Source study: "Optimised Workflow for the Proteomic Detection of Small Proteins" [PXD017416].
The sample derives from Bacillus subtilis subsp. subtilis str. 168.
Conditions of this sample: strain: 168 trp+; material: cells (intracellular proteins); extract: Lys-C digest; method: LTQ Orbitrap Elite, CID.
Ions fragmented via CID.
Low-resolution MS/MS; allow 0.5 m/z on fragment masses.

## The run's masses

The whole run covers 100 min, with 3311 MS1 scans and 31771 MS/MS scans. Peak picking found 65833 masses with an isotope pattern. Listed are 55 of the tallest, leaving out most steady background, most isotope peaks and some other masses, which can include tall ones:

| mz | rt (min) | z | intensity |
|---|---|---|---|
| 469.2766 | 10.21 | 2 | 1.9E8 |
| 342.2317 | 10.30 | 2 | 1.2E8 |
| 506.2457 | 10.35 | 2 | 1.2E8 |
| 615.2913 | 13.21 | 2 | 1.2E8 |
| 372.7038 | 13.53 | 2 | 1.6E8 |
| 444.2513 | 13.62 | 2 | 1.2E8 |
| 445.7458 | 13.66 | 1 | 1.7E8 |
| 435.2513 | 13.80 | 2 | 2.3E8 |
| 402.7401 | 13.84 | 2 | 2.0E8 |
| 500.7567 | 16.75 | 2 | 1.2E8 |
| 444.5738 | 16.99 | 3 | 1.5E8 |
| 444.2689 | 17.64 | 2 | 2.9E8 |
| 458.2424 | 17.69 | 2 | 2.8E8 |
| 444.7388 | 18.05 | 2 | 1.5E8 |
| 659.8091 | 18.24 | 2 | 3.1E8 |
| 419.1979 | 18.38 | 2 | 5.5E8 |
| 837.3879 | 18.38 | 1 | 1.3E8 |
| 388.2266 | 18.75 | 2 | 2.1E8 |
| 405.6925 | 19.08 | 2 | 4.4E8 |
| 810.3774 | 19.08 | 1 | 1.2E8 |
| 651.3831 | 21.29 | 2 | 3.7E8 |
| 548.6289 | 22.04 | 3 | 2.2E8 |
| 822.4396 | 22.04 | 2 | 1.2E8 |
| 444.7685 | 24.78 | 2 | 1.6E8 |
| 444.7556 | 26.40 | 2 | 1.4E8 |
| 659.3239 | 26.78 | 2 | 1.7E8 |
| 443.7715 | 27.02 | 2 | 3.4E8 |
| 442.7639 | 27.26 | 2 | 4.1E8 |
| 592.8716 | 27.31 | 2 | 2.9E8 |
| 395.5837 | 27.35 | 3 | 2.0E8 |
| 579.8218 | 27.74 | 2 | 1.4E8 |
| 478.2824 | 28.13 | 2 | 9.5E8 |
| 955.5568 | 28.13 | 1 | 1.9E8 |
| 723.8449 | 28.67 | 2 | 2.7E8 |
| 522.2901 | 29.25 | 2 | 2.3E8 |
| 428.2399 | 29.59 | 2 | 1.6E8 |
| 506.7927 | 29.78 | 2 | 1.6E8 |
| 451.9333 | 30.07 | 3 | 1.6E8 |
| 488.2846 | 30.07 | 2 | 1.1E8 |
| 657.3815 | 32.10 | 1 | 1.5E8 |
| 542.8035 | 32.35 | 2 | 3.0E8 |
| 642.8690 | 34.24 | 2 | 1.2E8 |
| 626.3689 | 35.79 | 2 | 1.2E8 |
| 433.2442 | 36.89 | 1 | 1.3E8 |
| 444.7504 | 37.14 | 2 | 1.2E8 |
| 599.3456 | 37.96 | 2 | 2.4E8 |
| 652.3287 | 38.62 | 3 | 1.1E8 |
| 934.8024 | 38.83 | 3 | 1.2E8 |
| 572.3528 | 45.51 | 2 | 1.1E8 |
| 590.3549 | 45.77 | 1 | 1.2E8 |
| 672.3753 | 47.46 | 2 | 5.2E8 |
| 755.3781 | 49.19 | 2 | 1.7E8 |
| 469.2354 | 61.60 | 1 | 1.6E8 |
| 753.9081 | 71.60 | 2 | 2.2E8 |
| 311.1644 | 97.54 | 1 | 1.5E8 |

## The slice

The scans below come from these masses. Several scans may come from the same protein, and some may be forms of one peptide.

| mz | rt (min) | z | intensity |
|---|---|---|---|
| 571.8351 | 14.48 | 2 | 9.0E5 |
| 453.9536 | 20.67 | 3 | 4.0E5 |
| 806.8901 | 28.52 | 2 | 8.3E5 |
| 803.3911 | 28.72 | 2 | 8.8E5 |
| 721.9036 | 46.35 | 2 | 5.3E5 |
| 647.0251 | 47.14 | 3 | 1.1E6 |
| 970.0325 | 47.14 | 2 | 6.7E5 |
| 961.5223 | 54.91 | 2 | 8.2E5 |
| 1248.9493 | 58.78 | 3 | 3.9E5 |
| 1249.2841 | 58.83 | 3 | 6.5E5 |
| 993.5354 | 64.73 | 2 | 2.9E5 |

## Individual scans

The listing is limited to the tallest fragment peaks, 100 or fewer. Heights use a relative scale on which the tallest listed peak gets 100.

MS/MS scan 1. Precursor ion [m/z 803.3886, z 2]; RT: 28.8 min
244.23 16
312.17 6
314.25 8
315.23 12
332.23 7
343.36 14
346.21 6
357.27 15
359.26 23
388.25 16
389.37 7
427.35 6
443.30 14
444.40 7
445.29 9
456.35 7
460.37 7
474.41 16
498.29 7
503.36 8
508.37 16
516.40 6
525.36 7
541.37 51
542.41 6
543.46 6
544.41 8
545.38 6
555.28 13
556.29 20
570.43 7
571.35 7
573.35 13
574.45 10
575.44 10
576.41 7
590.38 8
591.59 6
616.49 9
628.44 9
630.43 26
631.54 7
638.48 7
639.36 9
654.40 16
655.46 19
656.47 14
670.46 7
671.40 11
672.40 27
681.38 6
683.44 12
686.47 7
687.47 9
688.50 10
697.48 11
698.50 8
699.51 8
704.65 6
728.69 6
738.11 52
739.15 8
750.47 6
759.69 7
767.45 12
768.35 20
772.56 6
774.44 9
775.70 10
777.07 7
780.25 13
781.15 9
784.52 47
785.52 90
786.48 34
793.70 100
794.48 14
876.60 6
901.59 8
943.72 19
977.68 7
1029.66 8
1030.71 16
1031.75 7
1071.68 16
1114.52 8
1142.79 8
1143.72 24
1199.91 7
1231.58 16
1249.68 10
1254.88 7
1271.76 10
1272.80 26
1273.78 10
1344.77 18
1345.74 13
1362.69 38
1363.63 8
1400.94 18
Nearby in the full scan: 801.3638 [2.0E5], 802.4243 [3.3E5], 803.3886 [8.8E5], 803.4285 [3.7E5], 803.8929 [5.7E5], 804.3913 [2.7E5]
Sequence: ENYQQEDGSVVIPK
Conf.: very likely, 85%
From: Serine--tRNA ligase (serS, P37464)
Fragment matches:
m/z 244.23: y(2) or b(2)
m/z 357.27: y(3)
m/z 456.35: y(4)
m/z 555.28: y(5)
m/z 681.38: y(7)-H2O
m/z 699.51: y(7)
m/z 774.44: b(6)-H2O
m/z 943.72: y(9)
m/z 1071.68: y(10)
m/z 1231.58: b(11)-H2O
m/z 1249.68: b(11)
m/z 1344.77: b(12)-H2O or y(12)-H2O
m/z 1362.69: y(12) or b(12)

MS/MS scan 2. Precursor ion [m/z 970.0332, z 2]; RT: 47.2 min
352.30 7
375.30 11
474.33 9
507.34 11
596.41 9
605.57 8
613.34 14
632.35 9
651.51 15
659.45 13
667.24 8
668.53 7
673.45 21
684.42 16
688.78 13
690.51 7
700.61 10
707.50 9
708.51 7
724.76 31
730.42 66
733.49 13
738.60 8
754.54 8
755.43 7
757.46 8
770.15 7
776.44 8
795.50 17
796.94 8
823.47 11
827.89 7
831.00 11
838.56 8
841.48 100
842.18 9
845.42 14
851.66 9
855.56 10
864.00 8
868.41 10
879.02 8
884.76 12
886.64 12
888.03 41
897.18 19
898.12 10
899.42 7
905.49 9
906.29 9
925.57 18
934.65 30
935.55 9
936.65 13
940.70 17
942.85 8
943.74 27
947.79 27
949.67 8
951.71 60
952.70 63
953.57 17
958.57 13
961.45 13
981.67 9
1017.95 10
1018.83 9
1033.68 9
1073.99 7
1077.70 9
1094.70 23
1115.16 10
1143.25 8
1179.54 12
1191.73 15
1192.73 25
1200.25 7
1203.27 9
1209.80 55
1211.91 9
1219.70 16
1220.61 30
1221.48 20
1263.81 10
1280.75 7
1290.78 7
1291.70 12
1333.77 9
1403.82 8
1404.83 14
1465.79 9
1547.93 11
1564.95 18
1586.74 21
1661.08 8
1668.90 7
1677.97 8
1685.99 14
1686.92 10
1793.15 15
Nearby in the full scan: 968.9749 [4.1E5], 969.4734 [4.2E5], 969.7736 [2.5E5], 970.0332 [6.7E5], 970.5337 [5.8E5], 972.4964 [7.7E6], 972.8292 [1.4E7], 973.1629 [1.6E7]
Sequence: QENRLLNIIDANAVLDK
Conf.: near certain, 99%
From: Chemotaxis protein CheW (cheW, P39802)
Fragment matches:
m/z 375.30: y(3)
m/z 474.33: y(4)
m/z 613.34: a(5)
m/z 659.45: y(6)
m/z 730.42: y(7)
m/z 754.54: b(6)
m/z 841.48: y(15) 2+
m/z 845.42: y(8)
m/z 851.66: b(7)-NH3
m/z 868.41: b(7)
m/z 897.18: b(16) 2+ or y(16)-H2O 2+
m/z 958.57: y(9)
m/z 961.45: parent-H2O 2+
m/z 981.67: b(8)
m/z 1077.70: b(9)-NH3
m/z 1094.70: b(9)
m/z 1191.73: b(10)-H2O
m/z 1192.73: b(10)-NH3
m/z 1209.80: b(10)
m/z 1263.81: b(11)-NH3
m/z 1465.79: b(13)
m/z 1547.93: b(14)-NH3
m/z 1564.95: b(14)
m/z 1661.08: b(15)-NH3
m/z 1677.97: b(15)
m/z 1793.15: b(16) or y(16)-H2O

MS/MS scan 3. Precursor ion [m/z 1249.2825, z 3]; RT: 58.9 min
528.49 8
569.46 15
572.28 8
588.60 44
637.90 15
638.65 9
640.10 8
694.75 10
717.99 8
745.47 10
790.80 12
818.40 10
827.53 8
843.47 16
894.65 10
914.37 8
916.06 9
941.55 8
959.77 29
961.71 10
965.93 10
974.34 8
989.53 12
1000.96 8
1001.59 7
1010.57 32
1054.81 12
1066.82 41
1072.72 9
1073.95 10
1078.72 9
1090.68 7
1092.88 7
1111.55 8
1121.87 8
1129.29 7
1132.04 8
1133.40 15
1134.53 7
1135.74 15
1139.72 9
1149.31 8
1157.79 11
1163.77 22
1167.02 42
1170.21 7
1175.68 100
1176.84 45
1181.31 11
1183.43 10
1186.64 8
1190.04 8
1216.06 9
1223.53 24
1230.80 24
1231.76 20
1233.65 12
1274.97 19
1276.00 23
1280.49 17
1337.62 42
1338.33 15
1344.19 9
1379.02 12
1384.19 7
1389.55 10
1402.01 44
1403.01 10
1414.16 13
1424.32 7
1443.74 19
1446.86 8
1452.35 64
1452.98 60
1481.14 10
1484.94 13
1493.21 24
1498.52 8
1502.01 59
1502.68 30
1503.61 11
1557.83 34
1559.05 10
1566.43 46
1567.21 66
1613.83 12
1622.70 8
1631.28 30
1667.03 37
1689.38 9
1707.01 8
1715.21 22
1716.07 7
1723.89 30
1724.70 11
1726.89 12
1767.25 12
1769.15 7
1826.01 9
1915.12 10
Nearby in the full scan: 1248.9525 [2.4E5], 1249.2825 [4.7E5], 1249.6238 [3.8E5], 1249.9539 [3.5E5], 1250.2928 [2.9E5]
Sequence: no reliable match

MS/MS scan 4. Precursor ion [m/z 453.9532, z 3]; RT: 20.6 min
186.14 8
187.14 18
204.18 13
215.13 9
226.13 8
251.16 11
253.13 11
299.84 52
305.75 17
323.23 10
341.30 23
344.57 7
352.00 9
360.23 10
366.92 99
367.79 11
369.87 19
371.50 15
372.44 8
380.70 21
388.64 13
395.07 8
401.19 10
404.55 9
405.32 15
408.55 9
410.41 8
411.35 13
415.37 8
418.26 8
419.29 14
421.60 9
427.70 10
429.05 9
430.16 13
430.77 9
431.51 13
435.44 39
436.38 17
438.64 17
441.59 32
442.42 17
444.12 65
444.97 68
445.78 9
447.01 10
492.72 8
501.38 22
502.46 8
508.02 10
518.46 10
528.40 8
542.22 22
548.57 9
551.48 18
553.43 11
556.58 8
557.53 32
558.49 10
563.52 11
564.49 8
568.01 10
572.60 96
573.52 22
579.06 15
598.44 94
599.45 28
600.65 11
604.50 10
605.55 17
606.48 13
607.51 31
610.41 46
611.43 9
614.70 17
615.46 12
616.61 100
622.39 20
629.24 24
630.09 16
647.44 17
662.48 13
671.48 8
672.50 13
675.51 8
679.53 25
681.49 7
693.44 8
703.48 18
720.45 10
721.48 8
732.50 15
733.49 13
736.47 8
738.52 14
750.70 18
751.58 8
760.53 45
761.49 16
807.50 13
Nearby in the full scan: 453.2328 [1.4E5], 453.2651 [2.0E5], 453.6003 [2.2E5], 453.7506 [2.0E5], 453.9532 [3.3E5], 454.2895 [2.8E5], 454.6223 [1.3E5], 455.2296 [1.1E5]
Sequence: KPVILAGAGVLHGK
Conf.: near certain, 99%
From: Acetolactate synthase large subunit (ilvB, P37251)
Fragment matches:
m/z 186.14: y(2)-H2O
m/z 187.14: y(2)-NH3
m/z 204.18: y(2)
m/z 226.13: b(2)
m/z 323.23: y(3)-H2O
m/z 341.30: y(3)
m/z 366.92: b(8)-H2O 2+
m/z 369.87: y(8) 2+
m/z 404.55: b(9) 2+
m/z 410.41: a(4)
m/z 444.97: b(10)-H2O 2+
m/z 518.46: y(11) 2+
m/z 551.48: b(5)
m/z 553.43: y(5)
m/z 568.01: y(12) 2+
m/z 579.06: b(12) 2+
m/z 598.44: b(13)-H2O 2+
m/z 604.50: b(6)-H2O
m/z 607.51: b(13) 2+
m/z 610.41: y(6)
m/z 611.43: y(6) M+1
m/z 616.61: y(13) 2+
m/z 679.53: b(7)
m/z 681.49: y(7)
m/z 738.52: y(8)
m/z 807.50: b(9)

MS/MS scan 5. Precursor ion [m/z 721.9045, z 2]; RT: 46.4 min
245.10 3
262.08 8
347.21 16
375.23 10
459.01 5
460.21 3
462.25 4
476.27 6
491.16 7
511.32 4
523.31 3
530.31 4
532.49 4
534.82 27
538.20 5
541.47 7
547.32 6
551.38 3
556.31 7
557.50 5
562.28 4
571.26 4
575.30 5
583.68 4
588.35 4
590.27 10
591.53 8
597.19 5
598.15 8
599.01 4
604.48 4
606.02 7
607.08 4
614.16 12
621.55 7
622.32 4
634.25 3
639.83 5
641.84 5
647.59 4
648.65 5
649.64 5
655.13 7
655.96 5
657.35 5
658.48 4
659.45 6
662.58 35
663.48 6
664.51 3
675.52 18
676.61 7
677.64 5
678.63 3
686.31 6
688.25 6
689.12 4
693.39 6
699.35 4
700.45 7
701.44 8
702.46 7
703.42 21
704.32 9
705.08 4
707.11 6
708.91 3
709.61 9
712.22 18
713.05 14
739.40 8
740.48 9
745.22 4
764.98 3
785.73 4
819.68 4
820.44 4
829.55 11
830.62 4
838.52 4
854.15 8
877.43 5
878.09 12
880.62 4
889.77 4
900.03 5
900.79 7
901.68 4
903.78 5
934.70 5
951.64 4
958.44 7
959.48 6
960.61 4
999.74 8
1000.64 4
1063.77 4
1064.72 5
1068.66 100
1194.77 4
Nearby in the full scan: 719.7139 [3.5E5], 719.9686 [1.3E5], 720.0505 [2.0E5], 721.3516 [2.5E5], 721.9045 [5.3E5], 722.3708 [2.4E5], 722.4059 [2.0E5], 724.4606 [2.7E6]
Sequence: GFGLPAAIGAQLAEK
Conf.: near certain, 99%
From: Acetolactate synthase large subunit (ilvB, P37251)
Fragment matches:
m/z 262.08: b(3)
m/z 347.21: y(3)
m/z 375.23: b(4)
m/z 534.82: y(11) 2+
m/z 588.35: y(5)
m/z 591.53: y(12) 2+
m/z 659.45: y(6)
m/z 829.55: y(8)
m/z 830.62: y(8) M+1
m/z 1068.66: y(11)

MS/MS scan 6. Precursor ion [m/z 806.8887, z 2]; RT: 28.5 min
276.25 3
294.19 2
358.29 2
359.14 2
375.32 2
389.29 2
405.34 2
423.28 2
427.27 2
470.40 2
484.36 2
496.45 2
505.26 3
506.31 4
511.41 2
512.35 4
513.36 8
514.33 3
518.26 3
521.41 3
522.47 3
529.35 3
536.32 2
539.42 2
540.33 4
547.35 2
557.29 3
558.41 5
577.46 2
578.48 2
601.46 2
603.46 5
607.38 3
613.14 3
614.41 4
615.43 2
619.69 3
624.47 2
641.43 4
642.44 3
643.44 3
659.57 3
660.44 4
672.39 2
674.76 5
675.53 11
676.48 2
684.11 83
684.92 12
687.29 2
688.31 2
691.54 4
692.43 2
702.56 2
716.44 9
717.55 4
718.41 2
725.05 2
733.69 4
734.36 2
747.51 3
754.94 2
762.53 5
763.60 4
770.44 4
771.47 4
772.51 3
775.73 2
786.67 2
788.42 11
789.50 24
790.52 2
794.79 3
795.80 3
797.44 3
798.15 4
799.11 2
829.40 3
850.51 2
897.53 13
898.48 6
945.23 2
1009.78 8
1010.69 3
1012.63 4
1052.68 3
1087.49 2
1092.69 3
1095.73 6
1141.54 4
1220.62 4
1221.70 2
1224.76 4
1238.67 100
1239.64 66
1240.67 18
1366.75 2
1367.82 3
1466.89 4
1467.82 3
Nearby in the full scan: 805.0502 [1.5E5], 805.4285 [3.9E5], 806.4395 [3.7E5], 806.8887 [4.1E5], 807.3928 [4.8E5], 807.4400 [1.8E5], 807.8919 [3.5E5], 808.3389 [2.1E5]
Sequence: FVKPEDSYEELEK
Conf.: near certain, 99%
From: Serine--tRNA ligase (serS, P37464)
Fragment matches:
m/z 276.25: y(2)
m/z 358.29: b(3)-NH3
m/z 375.32: b(3)
m/z 389.29: y(3)
m/z 601.46: b(5)
m/z 684.11: y(11) 2+
m/z 716.44: b(6)
m/z 717.55: b(6) M+1
m/z 897.53: y(7)
m/z 898.48: y(7) M+1
m/z 1012.63: y(8)
m/z 1095.73: b(9)
m/z 1141.54: y(9)
m/z 1220.62: y(10)-H2O
m/z 1224.76: b(10)
m/z 1238.67: y(10)
m/z 1239.64: y(10) M+1
m/z 1366.75: y(11)
m/z 1466.89: b(12)
m/z 1467.82: b(12) M+1

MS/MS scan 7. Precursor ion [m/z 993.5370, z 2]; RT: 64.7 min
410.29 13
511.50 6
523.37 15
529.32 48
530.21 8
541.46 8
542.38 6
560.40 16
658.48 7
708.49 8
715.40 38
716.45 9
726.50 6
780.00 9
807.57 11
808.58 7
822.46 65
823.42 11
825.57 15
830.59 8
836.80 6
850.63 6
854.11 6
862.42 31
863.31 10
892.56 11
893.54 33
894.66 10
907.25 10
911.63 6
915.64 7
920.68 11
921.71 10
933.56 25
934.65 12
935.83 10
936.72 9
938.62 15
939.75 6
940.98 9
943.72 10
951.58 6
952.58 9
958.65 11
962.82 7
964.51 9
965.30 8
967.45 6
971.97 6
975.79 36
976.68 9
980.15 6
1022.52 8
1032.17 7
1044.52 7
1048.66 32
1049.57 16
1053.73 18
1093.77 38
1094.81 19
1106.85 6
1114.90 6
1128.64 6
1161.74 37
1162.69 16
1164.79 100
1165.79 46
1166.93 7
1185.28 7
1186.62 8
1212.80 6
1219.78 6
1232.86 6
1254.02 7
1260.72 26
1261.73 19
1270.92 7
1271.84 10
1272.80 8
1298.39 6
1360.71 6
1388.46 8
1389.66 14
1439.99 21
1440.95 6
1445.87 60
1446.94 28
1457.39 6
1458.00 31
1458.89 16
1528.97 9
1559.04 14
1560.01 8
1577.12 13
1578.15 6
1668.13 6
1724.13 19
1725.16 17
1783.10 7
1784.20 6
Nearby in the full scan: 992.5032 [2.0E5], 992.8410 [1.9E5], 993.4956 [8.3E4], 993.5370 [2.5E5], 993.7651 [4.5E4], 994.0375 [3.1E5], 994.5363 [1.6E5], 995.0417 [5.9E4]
Sequence: VGTGLIGQVIDAFGEPLDGK
Conf.: very likely, 90%
From: Flagellum-specific ATP synthase (fliI, P23445)
Fragment matches:
m/z 410.29: b(5)-H2O
m/z 511.50: y(5)-H2O
m/z 523.37: b(6)-H2O
m/z 529.32: y(5)
m/z 530.21: y(5) M+1
m/z 541.46: b(6)
m/z 658.48: y(6)
m/z 708.49: b(8)-H2O
m/z 715.40: y(7)
m/z 716.45: y(7) M+1
m/z 726.50: b(8)
m/z 780.00: y(15) 2+
m/z 807.57: b(9)-H2O
m/z 825.57: b(9)
m/z 836.80: y(16) 2+
m/z 862.42: y(8)
m/z 863.31: y(8) M+1
m/z 920.68: b(10)-H2O
m/z 933.56: y(9)
m/z 934.65: y(9) M+1
m/z 938.62: b(10)
m/z 939.75: b(10) M+1
m/z 1048.66: y(10)
m/z 1049.57: y(10) M+1
m/z 1053.73: b(11)
m/z 1106.85: b(12)-H2O
m/z 1161.74: y(11)
m/z 1162.69: y(11) M+1
m/z 1260.72: y(12)
m/z 1261.73: y(12) M+1
m/z 1271.84: b(13)
m/z 1272.80: b(13) M+1
m/z 1439.99: b(15)-H2O
m/z 1445.87: y(14)
m/z 1446.94: y(14) M+1
m/z 1458.00: b(15)
m/z 1458.89: b(15) M+1
m/z 1559.04: y(15)
m/z 1560.01: y(15) M+1
m/z 1668.13: b(17)
m/z 1783.10: b(18)
m/z 1784.20: b(18) M+1

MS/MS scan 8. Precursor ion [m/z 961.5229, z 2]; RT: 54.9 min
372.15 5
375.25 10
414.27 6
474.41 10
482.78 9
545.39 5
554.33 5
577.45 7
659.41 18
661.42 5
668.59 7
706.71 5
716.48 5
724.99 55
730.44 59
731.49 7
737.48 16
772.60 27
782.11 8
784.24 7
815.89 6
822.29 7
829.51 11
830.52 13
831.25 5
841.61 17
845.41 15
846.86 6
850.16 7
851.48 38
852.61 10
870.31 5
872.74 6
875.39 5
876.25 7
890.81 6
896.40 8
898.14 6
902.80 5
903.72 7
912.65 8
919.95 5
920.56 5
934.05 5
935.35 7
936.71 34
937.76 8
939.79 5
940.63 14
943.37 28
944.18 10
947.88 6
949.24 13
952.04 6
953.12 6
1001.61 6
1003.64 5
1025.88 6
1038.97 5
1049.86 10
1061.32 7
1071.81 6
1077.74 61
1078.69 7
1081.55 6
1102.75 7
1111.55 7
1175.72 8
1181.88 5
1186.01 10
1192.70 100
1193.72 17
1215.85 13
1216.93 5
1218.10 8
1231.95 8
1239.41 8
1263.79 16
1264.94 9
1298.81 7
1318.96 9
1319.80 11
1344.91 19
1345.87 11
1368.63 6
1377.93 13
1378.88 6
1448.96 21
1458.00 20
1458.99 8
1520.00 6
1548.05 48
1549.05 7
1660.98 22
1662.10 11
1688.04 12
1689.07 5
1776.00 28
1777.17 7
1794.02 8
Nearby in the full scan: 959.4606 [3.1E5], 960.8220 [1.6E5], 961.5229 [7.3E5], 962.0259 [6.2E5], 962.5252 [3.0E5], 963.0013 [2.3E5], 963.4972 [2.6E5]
Compared with scan 2, this peptide measures about 17.02 Da lighter. Recurring here: scan 2's y(3), y(4), y(6), y(7), y(8) and y(15) 2+. Shifted by that mass: scan 2's b(6) to 737.48, b(7) to 851.48, b(9) to 1077.74, b(10) to 1192.70, b(13) to 1448.96.
Sequence: (pyro)-QENRLLNIIDANAVLDK
Conf.: near certain, 99%
From: Chemotaxis protein CheW (cheW, P39802)
Fragment matches:
m/z 375.25: y(3)
m/z 474.41: y(4)
m/z 545.39: y(5)
m/z 659.41: y(6)
m/z 724.99: b(13) 2+
m/z 730.44: y(7)
m/z 731.49: y(7) M+1
m/z 737.48: b(6)
m/z 841.61: y(15) 2+
m/z 845.41: y(8)
m/z 851.48: b(7)
m/z 852.61: b(7) M+1
m/z 940.63: y(9)-H2O
m/z 1071.81: y(10)
m/z 1077.74: b(9)
m/z 1078.69: b(9) M+1
m/z 1175.72: b(10)-NH3
m/z 1192.70: b(10)
m/z 1193.72: b(10) M+1
m/z 1263.79: b(11)
m/z 1264.94: b(11) M+1
m/z 1298.81: y(12)
m/z 1377.93: b(12)
m/z 1378.88: b(12) M+1
m/z 1448.96: b(13)
m/z 1548.05: b(14)
m/z 1549.05: b(14) M+1
m/z 1660.98: b(15)
m/z 1662.10: b(15) M+1
m/z 1776.00: b(16)
m/z 1777.17: b(16) M+1
m/z 1794.02: y(16)-NH3

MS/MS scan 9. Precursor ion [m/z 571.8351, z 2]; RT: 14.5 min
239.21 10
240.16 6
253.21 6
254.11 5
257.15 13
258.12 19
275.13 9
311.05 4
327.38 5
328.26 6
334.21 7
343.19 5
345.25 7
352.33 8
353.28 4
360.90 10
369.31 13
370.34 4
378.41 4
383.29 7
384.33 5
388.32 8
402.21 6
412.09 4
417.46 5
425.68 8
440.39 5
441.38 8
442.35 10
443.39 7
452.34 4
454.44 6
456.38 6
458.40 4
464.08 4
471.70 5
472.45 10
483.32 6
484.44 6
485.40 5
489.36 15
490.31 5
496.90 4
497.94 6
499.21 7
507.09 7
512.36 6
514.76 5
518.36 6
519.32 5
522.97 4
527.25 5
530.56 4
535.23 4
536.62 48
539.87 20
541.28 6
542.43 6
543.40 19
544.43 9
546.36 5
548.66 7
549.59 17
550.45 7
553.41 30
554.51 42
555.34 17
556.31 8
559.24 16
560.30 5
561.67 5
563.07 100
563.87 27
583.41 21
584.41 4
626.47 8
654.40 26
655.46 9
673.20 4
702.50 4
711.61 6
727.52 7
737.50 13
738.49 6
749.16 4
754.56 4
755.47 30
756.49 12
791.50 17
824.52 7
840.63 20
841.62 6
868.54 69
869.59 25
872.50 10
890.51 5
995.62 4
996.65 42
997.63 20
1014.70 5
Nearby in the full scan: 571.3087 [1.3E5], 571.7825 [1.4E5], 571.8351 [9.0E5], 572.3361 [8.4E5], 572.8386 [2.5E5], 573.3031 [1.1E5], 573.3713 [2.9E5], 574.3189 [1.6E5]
Sequence: NRGLNVTIQK
Conf.: near certain, 99%
From: CTP synthase (pyrG, P13242)
Fragment matches:
m/z 253.21: b(2)-H2O
m/z 257.15: y(2)-H2O
m/z 258.12: y(2)-NH3
m/z 275.13: y(2)
m/z 328.26: b(3)
m/z 388.32: y(3)
m/z 441.38: b(4)
m/z 489.36: y(4)
m/z 490.31: y(4) M+1
m/z 563.07: parent-H2O 2+
m/z 654.40: b(6)
m/z 655.46: b(6) M+1
m/z 702.50: y(6)
m/z 737.50: b(7)-H2O
m/z 755.47: b(7)
m/z 756.49: b(7) M+1
m/z 868.54: b(8)
m/z 869.59: b(8) M+1
m/z 872.50: y(8)
m/z 996.65: b(9)
m/z 997.63: b(9) M+1

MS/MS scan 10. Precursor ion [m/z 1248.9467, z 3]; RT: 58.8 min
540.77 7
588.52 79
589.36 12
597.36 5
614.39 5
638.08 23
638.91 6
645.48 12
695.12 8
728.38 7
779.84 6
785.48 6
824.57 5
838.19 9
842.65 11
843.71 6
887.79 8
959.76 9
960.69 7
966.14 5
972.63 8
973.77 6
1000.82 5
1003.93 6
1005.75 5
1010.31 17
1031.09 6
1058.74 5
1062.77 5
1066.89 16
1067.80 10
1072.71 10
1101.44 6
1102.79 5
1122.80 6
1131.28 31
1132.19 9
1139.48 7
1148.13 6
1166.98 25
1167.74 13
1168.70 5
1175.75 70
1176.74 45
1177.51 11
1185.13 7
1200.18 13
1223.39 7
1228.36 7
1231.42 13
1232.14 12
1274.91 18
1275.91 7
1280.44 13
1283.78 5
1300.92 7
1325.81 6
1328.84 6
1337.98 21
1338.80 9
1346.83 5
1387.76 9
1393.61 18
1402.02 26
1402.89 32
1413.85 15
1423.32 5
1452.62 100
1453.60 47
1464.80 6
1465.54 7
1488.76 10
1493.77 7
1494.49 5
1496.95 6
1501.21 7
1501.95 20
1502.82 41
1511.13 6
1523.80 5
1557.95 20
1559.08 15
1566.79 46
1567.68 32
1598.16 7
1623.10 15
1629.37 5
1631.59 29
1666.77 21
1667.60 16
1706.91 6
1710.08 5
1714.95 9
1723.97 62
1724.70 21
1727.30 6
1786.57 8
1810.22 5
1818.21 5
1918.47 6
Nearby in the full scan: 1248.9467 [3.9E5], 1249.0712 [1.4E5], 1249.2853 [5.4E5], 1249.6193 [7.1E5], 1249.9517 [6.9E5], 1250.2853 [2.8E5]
Sequence: WINAEEVTENNIAELTSGTDGIIVPGGFGDRGVEGK
Conf.: near certain, 99%
From: CTP synthase (pyrG, P13242)
Fragment matches:
m/z 588.52: y(12) 2+
m/z 597.36: b(5)-NH3
m/z 614.39: b(5)
m/z 638.08: y(13) 2+
m/z 645.48: y(6)
m/z 824.57: b(7)-H2O
m/z 842.65: b(7)
m/z 843.71: b(7) M+1
m/z 887.79: y(18) 2+
m/z 959.76: y(20) 2+
m/z 1010.31: y(21) 2+
m/z 1066.89: y(22) 2+
m/z 1072.71: b(9)
m/z 1131.28: y(23) 2+
m/z 1166.98: y(24) 2+
m/z 1175.75: y(12)
m/z 1176.74: y(12) M+1
m/z 1223.39: y(25) 2+
m/z 1274.91: y(13)
m/z 1275.91: y(13) M+1
m/z 1280.44: y(26) 2+
m/z 1387.76: y(14)
m/z 1402.02: y(28) 2+
m/z 1413.85: b(12)
m/z 1452.62: y(29) 2+
m/z 1464.80: b(28) 2+
m/z 1501.95: y(30) 2+
m/z 1557.95: y(16)
m/z 1559.08: y(16) M+1
m/z 1666.77: y(33) 2+
m/z 1706.91: b(33) 2+

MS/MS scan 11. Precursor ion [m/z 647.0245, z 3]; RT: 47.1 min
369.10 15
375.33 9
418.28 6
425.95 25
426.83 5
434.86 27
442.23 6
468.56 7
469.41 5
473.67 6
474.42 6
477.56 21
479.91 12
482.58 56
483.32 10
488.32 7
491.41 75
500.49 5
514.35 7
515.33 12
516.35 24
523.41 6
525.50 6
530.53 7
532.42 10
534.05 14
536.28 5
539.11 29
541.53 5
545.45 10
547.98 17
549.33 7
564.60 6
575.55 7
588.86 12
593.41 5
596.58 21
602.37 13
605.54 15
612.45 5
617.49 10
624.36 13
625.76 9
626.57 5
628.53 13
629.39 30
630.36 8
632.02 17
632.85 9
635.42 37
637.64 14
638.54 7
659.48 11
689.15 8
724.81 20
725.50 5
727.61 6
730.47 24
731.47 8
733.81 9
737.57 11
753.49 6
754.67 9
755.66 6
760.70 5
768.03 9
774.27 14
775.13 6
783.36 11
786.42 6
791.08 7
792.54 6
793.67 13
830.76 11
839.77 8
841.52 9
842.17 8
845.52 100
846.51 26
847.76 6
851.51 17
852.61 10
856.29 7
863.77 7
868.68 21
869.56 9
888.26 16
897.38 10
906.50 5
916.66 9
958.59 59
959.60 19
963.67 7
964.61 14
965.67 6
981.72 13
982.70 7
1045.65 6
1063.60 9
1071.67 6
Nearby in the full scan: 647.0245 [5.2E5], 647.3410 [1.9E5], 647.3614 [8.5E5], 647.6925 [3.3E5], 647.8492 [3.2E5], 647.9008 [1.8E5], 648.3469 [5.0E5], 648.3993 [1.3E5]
Same neutral mass as scan 2, at another charge and at about the same time. The peaks in common include scan 2's b(8), y(3), y(4), y(6), y(7), y(8), y(9) and y(15) 2+.
Sequence: QENRLLNIIDANAVLDK
Conf.: near certain, 99%
From: Chemotaxis protein CheW (cheW, P39802)
Fragment matches:
m/z 375.33: y(3)
m/z 434.86: b(7) 2+
m/z 474.42: y(4)
m/z 479.91: y(9) 2+
m/z 482.58: b(8)-H2O 2+
m/z 491.41: b(8) 2+
m/z 545.45: y(5)
m/z 547.98: b(9) 2+
m/z 593.41: y(11) 2+
m/z 605.54: b(10) 2+
m/z 624.36: b(5)-NH3
m/z 659.48: y(6)
m/z 730.47: y(7)
m/z 731.47: y(7) M+1
m/z 839.77: b(15) 2+
m/z 841.52: y(15) 2+
m/z 845.52: y(8)
m/z 846.51: y(8) M+1
m/z 851.51: b(7)-NH3
m/z 852.61: b(7)-NH3 M+1
m/z 958.59: y(9)
m/z 959.60: y(9) M+1
m/z 981.72: b(8)
m/z 982.70: b(8) M+1
m/z 1071.67: y(10)

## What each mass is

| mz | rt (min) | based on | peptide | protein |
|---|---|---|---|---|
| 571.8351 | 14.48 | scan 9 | NRGLNVTIQK | pyrG |
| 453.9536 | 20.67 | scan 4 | KPVILAGAGVLHGK | ilvB |
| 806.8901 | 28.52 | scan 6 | FVKPEDSYEELEK | serS |
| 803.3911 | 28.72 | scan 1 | ENYQQEDGSVVIPK | serS |
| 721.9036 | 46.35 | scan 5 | GFGLPAAIGAQLAEK | ilvB |
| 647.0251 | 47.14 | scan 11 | QENRLLNIIDANAVLDK | cheW |
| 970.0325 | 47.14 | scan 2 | QENRLLNIIDANAVLDK | cheW |
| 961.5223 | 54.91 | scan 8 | (pyro)-QENRLLNIIDANAVLDK | cheW |
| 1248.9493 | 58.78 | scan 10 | WINAEEVTENNIAELTSGTDGIIVPGGFGDRGVEGK | pyrG |
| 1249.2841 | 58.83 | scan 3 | not assigned | - |
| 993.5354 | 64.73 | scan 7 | VGTGLIGQVIDAFGEPLDGK | fliI |

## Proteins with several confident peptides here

- Scans 1 and 6: 2 peptides of Serine--tRNA ligase (serS, P37464). These scans cover residues 289-301 and 398-411 of its 425 residues.
- Scans 4 and 5: 2 peptides of Acetolactate synthase large subunit (ilvB, P37251). These scans cover residues 219-232 and 430-444 of its 574 residues.
- Scans 9 and 10: 2 peptides of CTP synthase (pyrG, P13242). These scans cover residues 30-39 and 328-363 of its 535 residues.